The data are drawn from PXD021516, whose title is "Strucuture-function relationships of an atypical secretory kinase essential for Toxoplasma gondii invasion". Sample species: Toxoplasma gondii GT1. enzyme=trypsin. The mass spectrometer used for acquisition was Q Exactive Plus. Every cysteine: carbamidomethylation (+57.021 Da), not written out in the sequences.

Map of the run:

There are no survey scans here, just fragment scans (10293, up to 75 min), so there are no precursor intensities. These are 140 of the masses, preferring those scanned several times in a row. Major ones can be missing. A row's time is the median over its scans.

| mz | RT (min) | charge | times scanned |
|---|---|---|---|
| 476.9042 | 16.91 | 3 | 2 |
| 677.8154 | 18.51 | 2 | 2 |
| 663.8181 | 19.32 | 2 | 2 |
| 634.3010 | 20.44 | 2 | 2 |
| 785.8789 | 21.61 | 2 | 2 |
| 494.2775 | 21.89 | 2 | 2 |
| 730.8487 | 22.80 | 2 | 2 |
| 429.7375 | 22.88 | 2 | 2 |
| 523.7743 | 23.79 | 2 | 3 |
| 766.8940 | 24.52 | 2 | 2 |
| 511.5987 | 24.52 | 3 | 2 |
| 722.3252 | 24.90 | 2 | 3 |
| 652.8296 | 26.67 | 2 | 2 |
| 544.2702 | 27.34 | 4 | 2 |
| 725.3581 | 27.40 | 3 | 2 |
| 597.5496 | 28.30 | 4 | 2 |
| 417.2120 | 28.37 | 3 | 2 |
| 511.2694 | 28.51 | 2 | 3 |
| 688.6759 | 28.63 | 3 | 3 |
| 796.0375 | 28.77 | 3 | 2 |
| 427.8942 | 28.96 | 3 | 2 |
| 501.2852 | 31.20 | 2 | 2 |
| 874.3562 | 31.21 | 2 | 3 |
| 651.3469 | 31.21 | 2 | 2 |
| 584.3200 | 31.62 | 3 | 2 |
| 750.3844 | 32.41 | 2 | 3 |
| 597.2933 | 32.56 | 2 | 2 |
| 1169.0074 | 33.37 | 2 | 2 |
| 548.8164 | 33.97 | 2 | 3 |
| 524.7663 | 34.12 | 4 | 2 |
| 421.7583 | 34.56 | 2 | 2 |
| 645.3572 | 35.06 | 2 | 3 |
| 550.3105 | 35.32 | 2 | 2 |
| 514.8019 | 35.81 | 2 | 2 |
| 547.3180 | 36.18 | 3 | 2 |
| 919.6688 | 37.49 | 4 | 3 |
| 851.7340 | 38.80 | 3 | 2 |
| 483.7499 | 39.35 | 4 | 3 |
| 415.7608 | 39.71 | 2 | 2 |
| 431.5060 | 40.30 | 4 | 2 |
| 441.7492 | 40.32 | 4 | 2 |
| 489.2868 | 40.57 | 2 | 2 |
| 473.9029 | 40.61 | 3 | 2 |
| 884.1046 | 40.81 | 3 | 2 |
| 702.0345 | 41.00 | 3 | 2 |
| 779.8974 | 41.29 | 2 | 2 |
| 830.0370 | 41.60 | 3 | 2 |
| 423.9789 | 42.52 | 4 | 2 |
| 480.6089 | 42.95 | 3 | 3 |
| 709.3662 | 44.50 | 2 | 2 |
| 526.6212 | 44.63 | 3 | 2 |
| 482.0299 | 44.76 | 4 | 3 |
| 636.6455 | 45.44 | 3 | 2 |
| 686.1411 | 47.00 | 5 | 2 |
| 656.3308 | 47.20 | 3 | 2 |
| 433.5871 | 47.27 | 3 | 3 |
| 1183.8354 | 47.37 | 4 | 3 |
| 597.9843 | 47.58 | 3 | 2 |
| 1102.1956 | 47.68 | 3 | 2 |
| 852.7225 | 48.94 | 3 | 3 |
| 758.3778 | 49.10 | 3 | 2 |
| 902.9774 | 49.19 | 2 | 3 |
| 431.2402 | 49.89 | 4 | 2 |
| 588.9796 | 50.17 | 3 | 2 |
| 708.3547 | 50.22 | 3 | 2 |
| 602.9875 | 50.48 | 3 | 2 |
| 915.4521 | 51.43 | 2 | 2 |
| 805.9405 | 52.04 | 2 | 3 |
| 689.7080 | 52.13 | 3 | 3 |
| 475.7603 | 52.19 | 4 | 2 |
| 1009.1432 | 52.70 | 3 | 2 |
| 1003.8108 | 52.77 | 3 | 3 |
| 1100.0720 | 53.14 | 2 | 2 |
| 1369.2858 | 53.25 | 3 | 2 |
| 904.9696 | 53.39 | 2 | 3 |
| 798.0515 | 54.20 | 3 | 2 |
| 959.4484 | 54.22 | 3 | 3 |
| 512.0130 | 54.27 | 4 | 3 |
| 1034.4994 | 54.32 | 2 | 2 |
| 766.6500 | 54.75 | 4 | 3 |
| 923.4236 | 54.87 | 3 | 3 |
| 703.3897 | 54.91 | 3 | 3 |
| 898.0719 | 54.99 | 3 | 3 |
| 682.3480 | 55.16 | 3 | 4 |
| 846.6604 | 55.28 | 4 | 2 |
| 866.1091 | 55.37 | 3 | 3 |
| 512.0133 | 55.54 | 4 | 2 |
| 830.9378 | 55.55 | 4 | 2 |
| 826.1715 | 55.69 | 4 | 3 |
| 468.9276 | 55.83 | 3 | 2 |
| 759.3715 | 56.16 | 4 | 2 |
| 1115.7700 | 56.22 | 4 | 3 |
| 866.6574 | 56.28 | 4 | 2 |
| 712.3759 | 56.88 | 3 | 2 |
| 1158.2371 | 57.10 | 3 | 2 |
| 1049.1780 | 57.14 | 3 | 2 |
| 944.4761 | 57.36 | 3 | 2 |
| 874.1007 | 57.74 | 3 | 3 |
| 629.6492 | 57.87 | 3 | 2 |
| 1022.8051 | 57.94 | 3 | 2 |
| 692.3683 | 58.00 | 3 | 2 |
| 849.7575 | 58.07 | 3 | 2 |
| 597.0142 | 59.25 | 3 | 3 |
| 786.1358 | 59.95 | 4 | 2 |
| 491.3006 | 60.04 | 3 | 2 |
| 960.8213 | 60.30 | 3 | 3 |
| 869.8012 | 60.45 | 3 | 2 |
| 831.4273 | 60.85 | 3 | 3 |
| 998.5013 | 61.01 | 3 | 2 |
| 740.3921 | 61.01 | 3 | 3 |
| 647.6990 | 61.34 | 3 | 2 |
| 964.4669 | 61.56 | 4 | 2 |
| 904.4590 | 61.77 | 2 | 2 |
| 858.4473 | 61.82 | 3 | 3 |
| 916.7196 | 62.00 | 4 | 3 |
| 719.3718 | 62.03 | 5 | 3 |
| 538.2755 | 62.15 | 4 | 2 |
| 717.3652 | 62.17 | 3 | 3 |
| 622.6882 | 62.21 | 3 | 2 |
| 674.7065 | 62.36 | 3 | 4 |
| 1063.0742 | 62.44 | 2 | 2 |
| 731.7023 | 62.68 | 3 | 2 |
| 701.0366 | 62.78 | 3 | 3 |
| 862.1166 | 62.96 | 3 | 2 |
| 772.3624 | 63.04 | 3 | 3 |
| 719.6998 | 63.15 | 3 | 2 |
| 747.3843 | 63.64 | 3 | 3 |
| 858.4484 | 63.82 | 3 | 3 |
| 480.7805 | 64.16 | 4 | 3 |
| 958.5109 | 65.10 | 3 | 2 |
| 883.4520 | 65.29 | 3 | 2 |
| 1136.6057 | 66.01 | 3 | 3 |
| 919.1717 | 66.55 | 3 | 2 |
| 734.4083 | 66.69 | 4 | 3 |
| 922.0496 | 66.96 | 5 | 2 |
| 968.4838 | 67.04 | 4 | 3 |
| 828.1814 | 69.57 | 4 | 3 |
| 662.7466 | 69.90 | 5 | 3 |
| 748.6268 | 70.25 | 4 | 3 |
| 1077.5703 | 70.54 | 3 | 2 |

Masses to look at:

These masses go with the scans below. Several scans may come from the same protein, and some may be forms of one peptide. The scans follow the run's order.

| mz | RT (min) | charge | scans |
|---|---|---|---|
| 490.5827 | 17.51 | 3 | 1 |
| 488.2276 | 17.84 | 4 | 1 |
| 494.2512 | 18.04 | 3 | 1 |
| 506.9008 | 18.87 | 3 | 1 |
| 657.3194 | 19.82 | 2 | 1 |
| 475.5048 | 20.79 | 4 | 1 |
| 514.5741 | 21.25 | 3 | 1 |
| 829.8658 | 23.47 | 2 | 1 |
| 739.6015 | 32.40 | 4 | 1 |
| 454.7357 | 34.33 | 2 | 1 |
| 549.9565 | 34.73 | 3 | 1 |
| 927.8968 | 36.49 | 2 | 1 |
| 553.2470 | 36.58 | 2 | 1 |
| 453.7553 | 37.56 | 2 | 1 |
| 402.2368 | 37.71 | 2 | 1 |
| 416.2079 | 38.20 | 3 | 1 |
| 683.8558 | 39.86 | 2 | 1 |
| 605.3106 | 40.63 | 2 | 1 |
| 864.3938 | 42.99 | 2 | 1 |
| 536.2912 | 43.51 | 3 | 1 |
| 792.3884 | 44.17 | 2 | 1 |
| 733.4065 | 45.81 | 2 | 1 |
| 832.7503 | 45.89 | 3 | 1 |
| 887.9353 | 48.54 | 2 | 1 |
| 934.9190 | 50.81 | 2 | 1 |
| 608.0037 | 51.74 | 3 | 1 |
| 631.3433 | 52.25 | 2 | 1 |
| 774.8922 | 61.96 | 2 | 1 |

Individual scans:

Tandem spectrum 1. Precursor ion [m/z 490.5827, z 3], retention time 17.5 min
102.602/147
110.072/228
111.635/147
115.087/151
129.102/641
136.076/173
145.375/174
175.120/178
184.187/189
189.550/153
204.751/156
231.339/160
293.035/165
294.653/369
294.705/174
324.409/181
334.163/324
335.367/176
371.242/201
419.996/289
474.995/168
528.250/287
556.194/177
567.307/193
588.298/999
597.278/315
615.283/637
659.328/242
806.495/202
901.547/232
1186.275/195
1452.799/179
Possible identities:
  RGAENSPVAPGEASK: 0.90
Protein: MIF4G domain-containing protein (TGGT1_254940, S7W271)
Ion assignments: 588.30 y6, 129.10 y1-H2O, 615.28 b6, 294.65 y6^2, 597.28 b6-H2O, 528.25 b5, 659.33 y7

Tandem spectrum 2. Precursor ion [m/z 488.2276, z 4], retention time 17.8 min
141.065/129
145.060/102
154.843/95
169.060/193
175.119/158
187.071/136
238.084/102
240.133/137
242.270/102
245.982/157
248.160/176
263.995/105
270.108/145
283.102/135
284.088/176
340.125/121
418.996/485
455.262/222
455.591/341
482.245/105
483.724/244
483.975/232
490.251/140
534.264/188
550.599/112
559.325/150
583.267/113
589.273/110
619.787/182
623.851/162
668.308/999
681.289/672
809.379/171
Possible identities:
  QGDGEKPGDSGLKDASCTK: 0.90
Protein: MIF4G domain-containing protein (TGGT1_254940, S7W271)
Ion assignments: 668.31 y13^2, 681.29 y6, 483.72 p-H2O^4, 483.98 p-NH3^4, 169.06 b2-NH3, 619.79 y12^2, 248.16 y2, 284.09 b3-NH3, 809.38 y7, 270.11 int(PGD), 490.25 y9^2, 187.07 int(GE), 283.10 b3-H2O, 340.13 b4-H2O, 550.60 y16^3, 145.06 int(SG)

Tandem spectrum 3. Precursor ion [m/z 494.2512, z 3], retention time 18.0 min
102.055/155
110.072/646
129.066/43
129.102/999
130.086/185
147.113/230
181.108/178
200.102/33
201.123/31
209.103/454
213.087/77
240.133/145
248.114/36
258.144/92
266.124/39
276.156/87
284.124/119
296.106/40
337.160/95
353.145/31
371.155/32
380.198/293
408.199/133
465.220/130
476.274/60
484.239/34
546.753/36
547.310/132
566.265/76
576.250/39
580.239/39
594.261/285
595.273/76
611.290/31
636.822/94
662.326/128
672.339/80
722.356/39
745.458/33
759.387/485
Possible identities:
  HAGAAGEKPDASLEK: 0.99
Protein: Calcium-dependent protein kinase 1 (TGGT1_305860, A0A125YQG3)
Ion assignments: 129.10 y1-H2O, 110.07 immonium H, 759.39 y7, 209.10 b2, 380.20 y7^2, 594.26 b7, 147.11 y1, 130.09 y1-NH3, 181.11 a2, 102.06 immonium E, 408.20 b5, 547.31 y5, 465.22 b6, 662.33 y6, 284.12 int(PDA), 337.16 b4, 636.82 y13^2, 258.14 y2-H2O, 276.16 y2, 672.34 y14^2, 213.09 int(PD), 566.27 a7, 476.27 y4, 129.07 int(AG), 266.12 b3, 722.36 b8, 576.25 b7-H2O, 546.75 b12^2, 248.11 b3-H2O, 484.24 int(PDASL), 200.10 int(AGA), 371.16 int(PDAS), 201.12 int(SL)

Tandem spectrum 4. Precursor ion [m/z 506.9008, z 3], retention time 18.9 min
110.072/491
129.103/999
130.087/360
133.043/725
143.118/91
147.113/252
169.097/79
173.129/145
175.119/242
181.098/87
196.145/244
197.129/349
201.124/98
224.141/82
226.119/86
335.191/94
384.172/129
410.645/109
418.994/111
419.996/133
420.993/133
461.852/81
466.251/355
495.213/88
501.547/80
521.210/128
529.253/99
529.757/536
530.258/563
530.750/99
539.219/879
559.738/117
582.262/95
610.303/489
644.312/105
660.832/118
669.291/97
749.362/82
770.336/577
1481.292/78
Possible identities:
  HDAGTGPLCGSPHGR: 0.90
Protein: ADA2-A transcriptional co-activator SAGA component (TGGT1_217050, S7VUP8)
Ion assignments: 539.22 b6, 133.04 immonium C(cam), 770.34 y7, 110.07 immonium H, 610.30 y6, 466.25 y4, 175.12 y1, 521.21 b6-H2O, 749.36 b8

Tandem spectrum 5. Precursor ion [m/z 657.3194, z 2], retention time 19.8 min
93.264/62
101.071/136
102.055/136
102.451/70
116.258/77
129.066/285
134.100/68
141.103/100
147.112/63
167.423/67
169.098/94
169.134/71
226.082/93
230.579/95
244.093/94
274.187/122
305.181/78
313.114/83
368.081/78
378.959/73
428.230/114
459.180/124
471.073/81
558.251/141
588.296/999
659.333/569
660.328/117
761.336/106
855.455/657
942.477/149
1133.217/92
Against scan 1, the neutral mass is about 156.10 Da lighter. The peaks in common include that scan's y6 and y7. Shifted by that mass: scan 1's b6 to 459.18 (b5 here).
Possible identities:
  GAENSPVAPGEASK: 0.99
Protein: MIF4G domain-containing protein (TGGT1_254940, S7W271)
Ion assignments: 588.30 y6, 855.46 y9, 659.33 y7, 129.07 b2, 942.48 y10, 101.07 a2, 102.06 immonium E, 459.18 b5, 428.23 y9^2, 141.10 int(AP-CO), 169.10 int(AP), 244.09 int(EN), 226.08 int(EN-H2O), 305.18 y3, 147.11 y1

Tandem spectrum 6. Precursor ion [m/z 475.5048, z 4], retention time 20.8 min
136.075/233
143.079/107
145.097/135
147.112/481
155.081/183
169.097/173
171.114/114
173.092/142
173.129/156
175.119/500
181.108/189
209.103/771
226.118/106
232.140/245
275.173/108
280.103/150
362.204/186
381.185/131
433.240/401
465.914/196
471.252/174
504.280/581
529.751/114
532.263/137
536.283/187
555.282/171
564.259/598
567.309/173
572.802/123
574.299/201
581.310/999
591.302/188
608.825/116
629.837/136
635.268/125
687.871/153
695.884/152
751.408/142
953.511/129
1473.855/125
Possible identities:
  HATAQQTGRPLPHAASGAK: 0.99
Protein: ADA2-A transcriptional co-activator SAGA component (TGGT1_217050, S7VUP8)
Ion assignments: 581.31 b11^2, 209.10 b2, 504.28 y6, 147.11 y1, 433.24 y5, 465.91 b13^3, 181.11 a2, 362.20 y4, 471.25 p-NH3^4, 695.88 y14^2, 751.41 y15-NH3^2, 173.09 y4-NH3^2, 629.84 b12^2, 381.19 b4, 572.80 b11-NH3^2, 275.17 y3

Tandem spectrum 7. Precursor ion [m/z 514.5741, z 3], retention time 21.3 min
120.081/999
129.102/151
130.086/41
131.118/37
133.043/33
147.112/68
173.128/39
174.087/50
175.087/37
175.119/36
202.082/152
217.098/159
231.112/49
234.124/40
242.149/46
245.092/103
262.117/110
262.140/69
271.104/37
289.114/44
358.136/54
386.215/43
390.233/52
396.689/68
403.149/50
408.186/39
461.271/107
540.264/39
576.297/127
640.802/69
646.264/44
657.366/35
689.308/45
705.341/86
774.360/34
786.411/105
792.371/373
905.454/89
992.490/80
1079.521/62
Possible identities:
  FNSNSSISEDAKDK: 0.99
Protein: Putative eukaryotic porin (TGGT1_218280, S7V1F0)
Ion assignments: 120.08 immonium F, 792.37 y7, 202.08 int(NS), 129.10 y1-H2O, 576.30 y5, 262.12 b2, 461.27 y4, 245.09 b2-NH3, 905.45 y8, 705.34 y6, 992.49 y9, 262.14 y2, 147.11 y1, 396.69 y7^2, 1079.52 y10, 390.23 y3, 174.09 int(NS-CO), 289.11 int(SNS), 130.09 y1-NH3, 234.12 a2, 540.26 y10^2, 271.10 int(SNS-H2O), 774.36 y7-H2O

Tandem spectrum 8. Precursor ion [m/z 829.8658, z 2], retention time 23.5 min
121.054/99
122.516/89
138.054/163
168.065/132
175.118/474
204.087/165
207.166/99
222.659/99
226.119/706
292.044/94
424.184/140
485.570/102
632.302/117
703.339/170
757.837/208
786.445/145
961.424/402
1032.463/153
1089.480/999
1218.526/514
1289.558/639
Possible identities:
  SGPQAEGAEEAGAEAER: 0.99
Protein: Flap endonuclease 1 (TGGT1_251620, S7UZV2)
Ion assignments: 1089.48 y11, 226.12 int(PQ), 1289.56 y13, 1218.53 y12, 175.12 y1, 961.42 y9, 757.84 y15^2, 703.34 y7, 1032.46 y10, 424.18 b5-NH3, 632.30 y6

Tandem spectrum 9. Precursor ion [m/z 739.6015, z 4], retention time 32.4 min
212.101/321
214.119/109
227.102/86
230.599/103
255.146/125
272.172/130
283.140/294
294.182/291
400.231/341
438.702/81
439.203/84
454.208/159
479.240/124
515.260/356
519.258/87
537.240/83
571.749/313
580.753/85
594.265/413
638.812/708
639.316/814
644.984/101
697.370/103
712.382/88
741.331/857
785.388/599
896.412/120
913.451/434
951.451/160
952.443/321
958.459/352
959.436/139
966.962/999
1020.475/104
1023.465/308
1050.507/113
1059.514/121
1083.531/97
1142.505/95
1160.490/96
Possible identities:
  GHANVDFPGGAPGASQHSGQGLQGNVDQPR: 0.90
Protein: MIF4G domain-containing protein (TGGT1_254940, S7W271)
Ion assignments: 966.96 y19^2, 741.33 b7, 785.39 y7, 913.45 y8, 594.27 b6, 515.26 y4, 958.46 y19-NH3^2, 400.23 y3, 952.44 b10, 212.10 int(PGG), 1023.47 b11, 283.14 int(PGGA), 272.17 y2, 255.15 y2-NH3, 479.24 b5, 1059.51 y22^2, 896.41 y8-NH3, 1050.51 y22-H2O^2, 214.12 int(NV), 644.98 y19^3, 580.75 b13-NH3^2, 439.20 b9-H2O^2

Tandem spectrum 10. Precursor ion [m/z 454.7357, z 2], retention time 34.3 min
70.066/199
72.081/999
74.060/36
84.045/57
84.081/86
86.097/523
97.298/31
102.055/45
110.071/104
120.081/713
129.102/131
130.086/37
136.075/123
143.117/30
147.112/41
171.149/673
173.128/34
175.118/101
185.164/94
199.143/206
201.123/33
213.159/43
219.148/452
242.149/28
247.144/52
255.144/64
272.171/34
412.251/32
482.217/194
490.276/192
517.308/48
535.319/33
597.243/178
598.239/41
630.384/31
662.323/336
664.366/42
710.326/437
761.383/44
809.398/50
Possible identities:
  FVGDFAPR: 0.85
  other: 0.15
Protein: Flap endonuclease 1 (TGGT1_251620, S7UZV2)
Ion assignments: 72.08 immonium V, 120.08 immonium F, 219.15 a2, 662.32 y6, 70.07 immonium P, 490.28 y4, 175.12 y1, 255.14 y2-NH3, 247.14 b2, 272.17 y2
Probably co-isolated: VVIDCFR/2 at m/z 454.74, with 199.14 b2, 482.22 y3, 597.24 y4, 710.33 y5, 809.40 y6

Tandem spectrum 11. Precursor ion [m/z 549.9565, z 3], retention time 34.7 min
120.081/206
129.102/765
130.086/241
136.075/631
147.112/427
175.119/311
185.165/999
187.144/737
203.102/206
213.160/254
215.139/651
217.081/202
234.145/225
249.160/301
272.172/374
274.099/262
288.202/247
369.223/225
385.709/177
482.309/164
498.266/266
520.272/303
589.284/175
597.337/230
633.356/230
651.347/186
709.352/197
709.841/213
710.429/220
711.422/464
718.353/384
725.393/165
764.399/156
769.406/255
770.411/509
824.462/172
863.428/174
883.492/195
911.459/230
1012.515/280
Possible identities:
  VLTANHTFMLGTQSK: 0.99
Protein: Putative eukaryotic porin (TGGT1_218280, S7V1F0)
Ion assignments: 185.17 a2, 129.10 y1-H2O, 147.11 y1, 718.35 y13^2, 520.27 y5, 1012.52 y9, 213.16 b2, 130.09 y1-NH3, 633.36 y6, 911.46 y8, 234.15 y2, 709.84 y13-NH3^2, 120.08 immonium F, 709.35 y13-H2O^2, 764.40 y7

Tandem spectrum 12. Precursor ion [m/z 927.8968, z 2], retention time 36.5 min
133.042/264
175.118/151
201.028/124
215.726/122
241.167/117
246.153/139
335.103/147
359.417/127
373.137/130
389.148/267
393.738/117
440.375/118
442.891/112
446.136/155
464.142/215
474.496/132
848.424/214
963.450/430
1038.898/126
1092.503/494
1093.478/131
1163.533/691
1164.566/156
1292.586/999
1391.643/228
Possible identities:
  SSCEVEAEDECLSLAR: 0.99
Protein: Rhoptry kinase family protein ROP20 (TGGT1_258230, S7WET0)
Ion assignments: 1292.59 y11, 1163.53 y10, 1092.50 y9, 963.45 y8, 389.15 int(CEV), 133.04 immonium C(cam), 1391.64 y12, 464.14 b4, 848.42 y7, 446.14 b4-H2O, 175.12 y1, 335.10 b3, 246.15 y2

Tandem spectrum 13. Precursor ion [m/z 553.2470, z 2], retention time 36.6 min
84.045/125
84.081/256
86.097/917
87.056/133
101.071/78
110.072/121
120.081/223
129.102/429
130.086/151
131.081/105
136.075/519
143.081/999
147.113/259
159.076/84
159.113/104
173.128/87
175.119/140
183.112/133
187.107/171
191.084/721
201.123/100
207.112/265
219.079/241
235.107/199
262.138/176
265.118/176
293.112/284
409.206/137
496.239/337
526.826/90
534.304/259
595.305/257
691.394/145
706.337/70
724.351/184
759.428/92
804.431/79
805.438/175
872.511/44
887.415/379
Possible identities:
  SMYEVSFDK: 0.99
Protein: Putative eukaryotic porin (TGGT1_218280, S7V1F0)
Ion assignments: 191.08 a2, 136.08 immonium Y, 129.10 y1-H2O, 887.42 y7, 496.24 y4, 147.11 y1, 595.31 y5, 84.08 immonium K-NH3, 219.08 b2, 120.08 immonium F, 724.35 y6, 262.14 y2, 130.09 y1-NH3, 409.21 y3, 84.05 immonium E-H2O, 706.34 y6-H2O

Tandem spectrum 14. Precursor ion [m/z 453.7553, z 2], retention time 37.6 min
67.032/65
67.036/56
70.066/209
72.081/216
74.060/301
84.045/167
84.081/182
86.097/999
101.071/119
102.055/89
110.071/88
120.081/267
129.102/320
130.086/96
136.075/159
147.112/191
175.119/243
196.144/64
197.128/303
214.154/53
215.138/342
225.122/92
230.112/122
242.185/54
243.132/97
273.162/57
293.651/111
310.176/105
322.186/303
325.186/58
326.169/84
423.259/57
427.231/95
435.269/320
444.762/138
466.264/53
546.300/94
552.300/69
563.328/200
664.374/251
Possible identities:
  ELTQIFR: 0.99
Protein: Calcium-dependent protein kinase 1 (TGGT1_305860, A0A125YQG3)
Ion assignments: 86.10 immonium L/I, 215.14 a2, 435.27 y3, 322.19 y2, 74.06 immonium T, 120.08 immonium F, 664.37 y5, 175.12 y1, 563.33 y4, 84.05 immonium E-H2O, 230.11 int(TQ), 101.07 immonium Q, 243.13 b2, 546.30 y4-NH3, 225.12 b2-H2O, 102.06 a1, 326.17 b3-H2O

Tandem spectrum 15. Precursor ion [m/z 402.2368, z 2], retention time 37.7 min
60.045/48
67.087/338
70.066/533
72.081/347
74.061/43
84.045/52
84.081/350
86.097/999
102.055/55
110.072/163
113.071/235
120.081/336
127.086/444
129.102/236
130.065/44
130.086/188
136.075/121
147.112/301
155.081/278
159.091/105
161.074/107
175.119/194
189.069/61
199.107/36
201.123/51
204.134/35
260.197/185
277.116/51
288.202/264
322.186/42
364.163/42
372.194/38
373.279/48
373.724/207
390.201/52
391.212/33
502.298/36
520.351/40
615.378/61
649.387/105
Possible identities:
  GPEFLLK: 0.99
Protein: MIF4G domain-containing protein (TGGT1_254940, S7W271)
Ion assignments: 86.10 immonium L/I, 70.07 immonium P, 127.09 a2, 84.08 immonium K-NH3, 120.08 immonium F, 147.11 y1, 155.08 b2, 129.10 y1-H2O, 373.72 y6^2, 130.09 y1-NH3, 260.20 y2, 649.39 y5, 102.06 immonium E, 390.20 int(EFL), 84.05 immonium E-H2O, 277.12 int(EF), 373.28 y3, 520.35 y4, 372.19 int(EFL-H2O)

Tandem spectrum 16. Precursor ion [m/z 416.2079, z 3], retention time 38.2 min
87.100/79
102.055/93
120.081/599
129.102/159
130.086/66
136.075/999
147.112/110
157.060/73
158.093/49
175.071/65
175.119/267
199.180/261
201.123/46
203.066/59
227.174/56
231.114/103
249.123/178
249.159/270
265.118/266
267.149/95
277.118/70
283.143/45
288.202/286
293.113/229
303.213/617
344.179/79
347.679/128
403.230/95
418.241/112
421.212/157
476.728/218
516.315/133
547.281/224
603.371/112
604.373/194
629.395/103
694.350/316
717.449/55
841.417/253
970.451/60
Possible identities:
  LYEFFEDKR: 0.99
Protein: Calcium-dependent protein kinase 1 (TGGT1_305860, A0A125YQG3)
Ion assignments: 136.08 immonium Y, 303.21 y2, 120.08 immonium F, 694.35 y5, 249.16 a2, 175.12 y1, 265.12 int(YE-CO), 841.42 y6, 293.11 int(YE), 547.28 y4, 476.73 y7-H2O^2, 249.12 int(EF-CO), 421.21 y6^2, 347.68 y5^2, 418.24 y3, 102.06 immonium E, 277.12 int(EF), 970.45 y7, 158.09 y1-NH3

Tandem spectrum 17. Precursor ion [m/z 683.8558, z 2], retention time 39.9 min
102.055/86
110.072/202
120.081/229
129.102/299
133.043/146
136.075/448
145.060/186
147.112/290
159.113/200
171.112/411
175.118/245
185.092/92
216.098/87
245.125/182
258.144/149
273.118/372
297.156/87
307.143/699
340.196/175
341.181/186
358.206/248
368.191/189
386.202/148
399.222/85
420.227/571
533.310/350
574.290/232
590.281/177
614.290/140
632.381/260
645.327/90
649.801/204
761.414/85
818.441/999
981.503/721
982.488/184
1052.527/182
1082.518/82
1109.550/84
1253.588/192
Possible identities:
  LGSGAYGEVLLCK: 0.99
Protein: Calcium-dependent protein kinase 1 (TGGT1_305860, A0A125YQG3)
Ion assignments: 818.44 y7, 981.50 y8, 307.14 y2, 420.23 y3, 136.08 immonium Y, 171.11 b2, 273.12 int(GSGA), 533.31 y4, 129.10 y1-H2O, 147.11 y1, 632.38 y5, 358.21 a5, 368.19 b5-H2O, 145.06 int(GS), 590.28 y11-NH3^2, 258.14 b3, 386.20 b5, 133.04 immonium C(cam), 216.10 int(SGA), 297.16 b4-H2O, 102.06 immonium E, 399.22 int(GEVL), 761.41 y6

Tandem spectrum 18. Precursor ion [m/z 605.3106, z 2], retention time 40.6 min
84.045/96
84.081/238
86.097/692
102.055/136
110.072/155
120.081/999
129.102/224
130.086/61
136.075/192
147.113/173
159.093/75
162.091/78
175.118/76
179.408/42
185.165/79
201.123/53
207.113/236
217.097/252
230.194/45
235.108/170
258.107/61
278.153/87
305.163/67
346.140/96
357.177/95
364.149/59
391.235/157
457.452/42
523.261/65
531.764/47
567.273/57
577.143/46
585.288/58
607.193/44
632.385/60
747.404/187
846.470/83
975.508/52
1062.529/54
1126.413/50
Possible identities:
  FSEVDAAVIMK: 0.99
Protein: Calcium-dependent protein kinase 1 (TGGT1_305860, A0A125YQG3)
Ion assignments: 120.08 immonium F, 86.10 immonium L/I, 217.10 b2-H2O, 84.08 immonium K-NH3, 207.11 a2, 129.10 y1-H2O, 747.40 y7, 147.11 y1, 235.11 b2, 391.24 y3, 102.06 immonium E, 84.05 immonium E-H2O, 346.14 b3-H2O, 357.18 int(VDAA), 278.15 y2, 846.47 y8, 523.26 y10-NH3^2, 130.09 y1-NH3, 258.11 int(DAA), 632.39 y6, 364.15 b3, 1062.53 y10, 975.51 y9

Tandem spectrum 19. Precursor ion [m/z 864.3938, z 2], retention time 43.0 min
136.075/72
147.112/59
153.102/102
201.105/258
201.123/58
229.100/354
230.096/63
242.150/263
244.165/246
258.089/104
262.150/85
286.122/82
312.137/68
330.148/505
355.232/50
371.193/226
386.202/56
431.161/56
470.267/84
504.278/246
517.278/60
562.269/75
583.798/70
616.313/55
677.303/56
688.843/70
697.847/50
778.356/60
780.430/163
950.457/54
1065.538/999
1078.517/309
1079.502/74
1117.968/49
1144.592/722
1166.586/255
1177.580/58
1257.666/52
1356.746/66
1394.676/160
Possible identities:
  DSMPMTPGMYITQQK: 0.99
Protein: Calcium-dependent protein kinase 1 (TGGT1_305860, A0A125YQG3)
Ion assignments: 1065.54 y9, 330.15 int(PMT), 1166.59 y10, 504.28 y4, 780.43 y6, 1394.68 y12, 286.12 int(PGM), 562.27 int(PGMYI), 136.08 immonium Y, 583.80 y10^2, 688.84 y12-H2O^2, 312.14 int(PMT-H2O), 147.11 y1, 386.20 y3-NH3, 431.16 b4, 697.85 y12^2

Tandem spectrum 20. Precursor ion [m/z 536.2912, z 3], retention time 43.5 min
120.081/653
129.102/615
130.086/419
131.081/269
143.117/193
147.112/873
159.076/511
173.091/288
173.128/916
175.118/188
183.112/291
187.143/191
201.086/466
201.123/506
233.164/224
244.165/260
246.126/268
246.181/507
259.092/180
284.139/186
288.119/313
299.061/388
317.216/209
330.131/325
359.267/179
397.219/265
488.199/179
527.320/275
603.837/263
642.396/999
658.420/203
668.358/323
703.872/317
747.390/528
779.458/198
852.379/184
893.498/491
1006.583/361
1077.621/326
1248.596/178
Possible identities:
  ISAEEALNHPWIVK: 0.99
Protein: Calcium-dependent protein kinase 1 (TGGT1_305860, A0A125YQG3)
Ion assignments: 642.40 y5, 173.13 a2, 147.11 y1, 129.10 y1-H2O, 747.39 y13^2, 159.08 int(SA), 246.18 y2, 201.12 b2, 893.50 y7, 201.09 int(AE), 130.09 y1-NH3, 1006.58 y8, 1077.62 y9, 330.13 int(AEE), 668.36 y11^2, 703.87 y12^2, 288.12 int(SAE), 183.11 b2-H2O, 173.09 int(AE-CO), 131.08 int(SA-CO), 397.22 int(PWI), 603.84 y10^2, 244.17 a3, 779.46 y6, 284.14 int(PW), 259.09 int(EE), 359.27 y3, 1248.60 b11

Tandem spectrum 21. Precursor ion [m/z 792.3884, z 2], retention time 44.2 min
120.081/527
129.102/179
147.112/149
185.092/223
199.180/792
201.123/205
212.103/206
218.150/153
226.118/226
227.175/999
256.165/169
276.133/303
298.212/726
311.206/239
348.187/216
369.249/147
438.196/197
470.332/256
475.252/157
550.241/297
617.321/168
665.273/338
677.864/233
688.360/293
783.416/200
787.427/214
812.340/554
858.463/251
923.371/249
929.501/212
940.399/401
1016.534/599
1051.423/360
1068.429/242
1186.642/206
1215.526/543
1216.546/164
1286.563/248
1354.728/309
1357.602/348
Possible identities:
  LLAAFQQFDSDGSGK: 0.99
Protein: Calcium-dependent protein kinase 1 (TGGT1_305860, A0A125YQG3)
Ion assignments: 227.18 b2, 199.18 a2, 298.21 b3, 812.34 y8, 1215.53 y11, 120.08 immonium F, 940.40 y9, 1051.42 y10-NH3, 1357.60 y13, 665.27 y7, 276.13 int(FQ), 550.24 y6, 923.37 y9-NH3, 1286.56 y12, 348.19 y4, 129.10 y1-H2O, 256.17 int(LAA), 147.11 y1, 369.25 b4
Probably co-isolated: QTPAGLSAAVAAAAADAK/2 at m/z 792.42, with 218.15 y2, 475.25 y5, 617.32 y7, 688.36 y8, 787.43 y9, 858.46 y10, 929.50 y11, 1016.53 y12, 1186.64 y14, 1354.73 y16

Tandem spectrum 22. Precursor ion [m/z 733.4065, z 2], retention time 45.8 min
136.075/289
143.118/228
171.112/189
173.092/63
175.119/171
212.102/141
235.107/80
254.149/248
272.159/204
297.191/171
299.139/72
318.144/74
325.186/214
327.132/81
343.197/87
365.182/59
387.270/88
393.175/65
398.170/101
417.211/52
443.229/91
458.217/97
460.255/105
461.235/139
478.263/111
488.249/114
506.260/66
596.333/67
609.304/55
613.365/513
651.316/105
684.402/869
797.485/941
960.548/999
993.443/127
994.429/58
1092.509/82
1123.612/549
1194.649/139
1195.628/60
Possible identities:
  LGTAYYIAPEVLR: 0.99
Protein: Calcium-dependent protein kinase 1 (TGGT1_305860, A0A125YQG3)
Ion assignments: 960.55 y8, 797.49 y7, 684.40 y6, 1123.61 y9, 613.37 y5, 136.08 immonium Y, 254.15 b3-H2O, 143.12 a2, 325.19 b4-H2O, 272.16 b3, 171.11 b2, 175.12 y1, 1194.65 y10, 488.25 b5-H2O, 478.26 a5, 651.32 b6-H2O, 398.17 int(AYY), 387.27 y3, 343.20 b4, 327.13 int(YY), 235.11 int(AY), 299.14 int(YY-CO), 596.33 y5-NH3, 506.26 b5, 393.18 int(GTAY), 173.09 int(TA)

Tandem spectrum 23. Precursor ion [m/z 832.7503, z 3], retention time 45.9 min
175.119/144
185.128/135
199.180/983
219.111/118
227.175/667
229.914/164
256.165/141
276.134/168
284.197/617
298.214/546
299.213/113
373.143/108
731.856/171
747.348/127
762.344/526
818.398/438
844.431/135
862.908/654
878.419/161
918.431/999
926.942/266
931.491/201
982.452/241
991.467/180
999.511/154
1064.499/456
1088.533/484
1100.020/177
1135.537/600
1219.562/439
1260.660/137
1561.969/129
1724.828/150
Relative to scan 21, this peptide measures about 912.47 Da heavier. Recurring here: scan 21's b2 and b3. Shifted by that mass: scan 21's y4 to 1260.66 (y12 here), y8 to 1724.83 (y16 here).
Possible identities:
  LLAAFQQFDSDGSGKITNEELGR: 0.90
Protein: Calcium-dependent protein kinase 1 (TGGT1_305860, A0A125YQG3)
Ion assignments: 918.43 y17-NH3^2, 199.18 a2, 227.18 b2, 862.91 y16^2, 1135.54 y21^2, 298.21 b3, 1064.50 y19^2, 1219.56 b11-NH3, 818.40 y7, 926.94 y17^2, 982.45 y18-NH3^2, 931.49 y8, 1100.02 y20^2, 731.86 y14^2, 276.13 int(FQ), 1724.83 y16, 175.12 y1, 256.17 int(LAA), 1260.66 y12, 185.13 int(LA), 219.11 int(AF)

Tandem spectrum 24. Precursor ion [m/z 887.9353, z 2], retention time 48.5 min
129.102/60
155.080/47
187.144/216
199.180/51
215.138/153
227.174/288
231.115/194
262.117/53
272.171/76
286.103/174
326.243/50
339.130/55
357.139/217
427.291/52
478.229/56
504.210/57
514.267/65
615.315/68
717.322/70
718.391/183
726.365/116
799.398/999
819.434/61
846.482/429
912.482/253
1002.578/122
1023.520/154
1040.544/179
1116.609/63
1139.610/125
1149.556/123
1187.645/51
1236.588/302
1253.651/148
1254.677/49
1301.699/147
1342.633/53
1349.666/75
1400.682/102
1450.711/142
Possible identities:
  ESSAFNVQLPSTGYFK: 0.90
Protein: GOLD domain-containing protein (TGGT1_237250, S7W5F1)
Ion assignments: 799.40 y7, 912.48 y8, 357.14 b4-H2O, 1040.54 y9, 286.10 b3-H2O, 1023.52 y9-NH3, 1253.65 y11, 1139.61 y10, 717.32 b7-H2O, 615.32 y5, 514.27 y4, 129.10 y1-H2O, 504.21 b5-H2O, 262.12 int(FN)

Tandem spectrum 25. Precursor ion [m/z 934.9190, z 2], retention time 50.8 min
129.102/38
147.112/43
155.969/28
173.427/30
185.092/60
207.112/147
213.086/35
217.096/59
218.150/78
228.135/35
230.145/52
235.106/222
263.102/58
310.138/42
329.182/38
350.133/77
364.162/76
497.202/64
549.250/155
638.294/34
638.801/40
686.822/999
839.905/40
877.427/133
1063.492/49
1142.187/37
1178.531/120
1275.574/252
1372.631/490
Possible identities:
  FSFDPPDWTQVSDEAK: 0.99
Protein: Calcium-dependent protein kinase 1 (TGGT1_305860, A0A125YQG3)
Ion assignments: 686.82 y12^2, 1372.63 y12, 1275.57 y11, 235.11 b2, 549.25 y5, 207.11 a2, 877.43 y8, 1178.53 y10, 218.15 y2, 350.13 int(SFD), 364.16 b3-H2O, 497.20 b4, 185.09 int(DP-CO), 217.10 b2-H2O, 263.10 int(FD), 1063.49 y9, 147.11 y1, 310.14 int(DPP), 638.80 y11^2 13C, 329.18 y3-H2O, 129.10 y1-H2O, 213.09 int(DP), 228.14 int(QV), 638.29 y11^2

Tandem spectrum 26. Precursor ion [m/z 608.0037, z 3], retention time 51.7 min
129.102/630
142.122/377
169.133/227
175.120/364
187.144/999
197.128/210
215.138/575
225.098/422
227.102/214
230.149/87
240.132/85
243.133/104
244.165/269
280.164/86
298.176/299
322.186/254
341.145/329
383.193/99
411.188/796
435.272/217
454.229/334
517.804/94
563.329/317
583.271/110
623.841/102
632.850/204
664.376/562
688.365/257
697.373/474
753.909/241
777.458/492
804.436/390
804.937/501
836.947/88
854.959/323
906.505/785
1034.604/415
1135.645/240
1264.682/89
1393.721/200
Against scan 14, the neutral mass is about 915.49 Da heavier. The peaks in common include that scan's y1, y2, y3, y4 and y5.
Possible identities:
  LTTLEETKELTQIFR: 0.99
Protein: Calcium-dependent protein kinase 1 (TGGT1_305860, A0A125YQG3)
Ion assignments: 187.14 a2, 906.51 y7, 215.14 b2, 664.38 y5, 804.94 y13^2 13C, 777.46 y6, 697.37 y11^2, 1034.60 y8, 804.44 y13^2, 175.12 y1, 854.96 y14^2, 563.33 y4, 298.18 b3-H2O, 688.37 y11-H2O^2, 322.19 y2, 753.91 y12^2, 1135.65 y9, 435.27 y3, 197.13 b2-H2O, 632.85 y10^2, 1393.72 y11, 243.13 int(LE), 623.84 y10-H2O^2, 517.80 y8^2, 1264.68 y10, 230.15 int(TK)

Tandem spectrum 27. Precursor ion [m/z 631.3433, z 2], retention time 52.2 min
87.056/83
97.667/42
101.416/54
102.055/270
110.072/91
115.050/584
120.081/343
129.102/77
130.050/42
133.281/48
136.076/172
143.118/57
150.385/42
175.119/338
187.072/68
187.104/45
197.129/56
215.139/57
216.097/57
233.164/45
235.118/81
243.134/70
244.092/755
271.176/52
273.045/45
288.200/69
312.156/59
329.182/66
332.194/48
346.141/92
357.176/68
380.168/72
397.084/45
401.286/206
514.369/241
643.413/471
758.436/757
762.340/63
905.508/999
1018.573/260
Possible identities:
  GGELFDEIILR: 0.99
Protein: Calcium-dependent protein kinase 1 (TGGT1_305860, A0A125YQG3)
Ion assignments: 905.51 y7, 758.44 y6, 244.09 b3, 115.05 b2, 643.41 y5, 120.08 immonium F, 175.12 y1, 102.06 immonium E, 514.37 y4, 401.29 y3, 87.06 a2, 243.13 int(EL), 288.20 y2, 187.07 int(GE), 357.18 b4, 329.18 a4, 215.14 int(EL-CO), 216.10 a3, 271.18 y2-NH3

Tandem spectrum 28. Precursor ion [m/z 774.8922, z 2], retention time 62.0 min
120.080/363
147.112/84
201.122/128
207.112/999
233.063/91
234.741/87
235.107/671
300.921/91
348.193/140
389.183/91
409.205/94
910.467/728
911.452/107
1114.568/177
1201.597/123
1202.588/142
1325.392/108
Possible identities:
  SFLSGFPSFGLFDK: 0.90
Protein: Putative eukaryotic porin (TGGT1_218280, S7V1F0)
Ion assignments: 207.11 a2, 910.47 y8, 235.11 b2, 120.08 immonium F, 1114.57 y10, 348.19 b3, 201.12 int(LS), 1201.60 y11, 409.21 y3, 389.18 int(SGFP), 147.11 y1

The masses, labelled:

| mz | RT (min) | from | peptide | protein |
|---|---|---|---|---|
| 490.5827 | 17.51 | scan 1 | RGAENSPVAPGEASK | MIF4G domain-containing protein (S7W271) |
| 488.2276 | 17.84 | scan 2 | QGDGEKPGDSGLKDASCTK | MIF4G domain-containing protein (S7W271) |
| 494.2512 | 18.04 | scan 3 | HAGAAGEKPDASLEK | Calcium-dependent protein kinase 1 (A0A125YQG3) |
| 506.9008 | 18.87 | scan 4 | HDAGTGPLCGSPHGR | ADA2-A transcriptional co-activator SAGA component (S7VUP8) |
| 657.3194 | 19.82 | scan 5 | GAENSPVAPGEASK | MIF4G domain-containing protein (S7W271) |
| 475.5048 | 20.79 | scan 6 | HATAQQTGRPLPHAASGAK | ADA2-A transcriptional co-activator SAGA component (S7VUP8) |
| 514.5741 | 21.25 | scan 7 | FNSNSSISEDAKDK | Putative eukaryotic porin (S7V1F0) |
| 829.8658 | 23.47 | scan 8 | SGPQAEGAEEAGAEAER | Flap endonuclease 1 (S7UZV2) |
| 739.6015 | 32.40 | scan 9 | GHANVDFPGGAPGASQHSGQGLQGNVDQPR | MIF4G domain-containing protein (S7W271) |
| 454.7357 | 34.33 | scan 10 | FVGDFAPR | Flap endonuclease 1 (S7UZV2) |
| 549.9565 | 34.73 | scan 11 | VLTANHTFMLGTQSK | Putative eukaryotic porin (S7V1F0) |
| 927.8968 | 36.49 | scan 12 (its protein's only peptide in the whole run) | SSCEVEAEDECLSLAR | Rhoptry kinase family protein ROP20 (S7WET0) (rests on one peptide) |
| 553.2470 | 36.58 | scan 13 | SMYEVSFDK | Putative eukaryotic porin (S7V1F0) |
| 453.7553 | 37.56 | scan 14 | ELTQIFR | Calcium-dependent protein kinase 1 (A0A125YQG3) |
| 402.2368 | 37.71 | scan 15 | GPEFLLK | MIF4G domain-containing protein (S7W271) |
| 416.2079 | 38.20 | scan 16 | LYEFFEDKR | Calcium-dependent protein kinase 1 (A0A125YQG3) |
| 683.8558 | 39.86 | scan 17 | LGSGAYGEVLLCK | Calcium-dependent protein kinase 1 (A0A125YQG3) |
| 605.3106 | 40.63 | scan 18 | FSEVDAAVIMK | Calcium-dependent protein kinase 1 (A0A125YQG3) |
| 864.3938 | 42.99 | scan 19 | DSMPMTPGMYITQQK | Calcium-dependent protein kinase 1 (A0A125YQG3) |
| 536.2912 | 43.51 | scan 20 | ISAEEALNHPWIVK | Calcium-dependent protein kinase 1 (A0A125YQG3) |
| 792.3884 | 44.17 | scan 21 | LLAAFQQFDSDGSGK | Calcium-dependent protein kinase 1 (A0A125YQG3) |
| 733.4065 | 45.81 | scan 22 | LGTAYYIAPEVLR | Calcium-dependent protein kinase 1 (A0A125YQG3) |
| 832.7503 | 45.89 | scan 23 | LLAAFQQFDSDGSGKITNEELGR | Calcium-dependent protein kinase 1 (A0A125YQG3) |
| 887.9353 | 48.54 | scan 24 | ESSAFNVQLPSTGYFK | GOLD domain-containing protein (S7W5F1) |
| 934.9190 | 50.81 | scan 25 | FSFDPPDWTQVSDEAK | Calcium-dependent protein kinase 1 (A0A125YQG3) |
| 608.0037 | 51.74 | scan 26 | LTTLEETKELTQIFR | Calcium-dependent protein kinase 1 (A0A125YQG3) |
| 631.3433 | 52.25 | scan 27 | GGELFDEIILR | Calcium-dependent protein kinase 1 (A0A125YQG3) |
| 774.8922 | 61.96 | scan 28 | SFLSGFPSFGLFDK | Putative eukaryotic porin (S7V1F0) |

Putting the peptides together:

- Scans 1, 2, 5, 9 and 15: 5 peptides of MIF4G domain-containing protein (TGGT1_254940, S7W271). These scans cover residues 332-361, 654-672, 764-778 and 3043-3049 of its 3756 residues.
- Scans 3, 14, 16, 17, 18, 19, 20, 21, 22, 23, 25, 26 and 27: 13 peptides of Calcium-dependent protein kinase 1 (TGGT1_305860, A0A125YQG3). These scans cover residues 13-27, 55-69, 82-94, 139-147, 158-168, 171-181, 237-249, 292-307, 322-335, 377-391 and 469-491 of its 537 residues.
- Scans 4 and 6: 2 peptides of ADA2-A transcriptional co-activator SAGA component (TGGT1_217050, S7VUP8). These scans cover residues 902-920 and 1182-1196 of its 1212 residues.
- Scans 7, 11, 13 and 28: 4 peptides of Putative eukaryotic porin (TGGT1_218280, S7V1F0). These scans cover residues 61-74, 191-205 and 263-285 of its 466 residues.
- Scans 8 and 10: 2 peptides of Flap endonuclease 1 (TGGT1_251620, S7UZV2). These scans cover residues 9-16 and 421-437 of its 552 residues.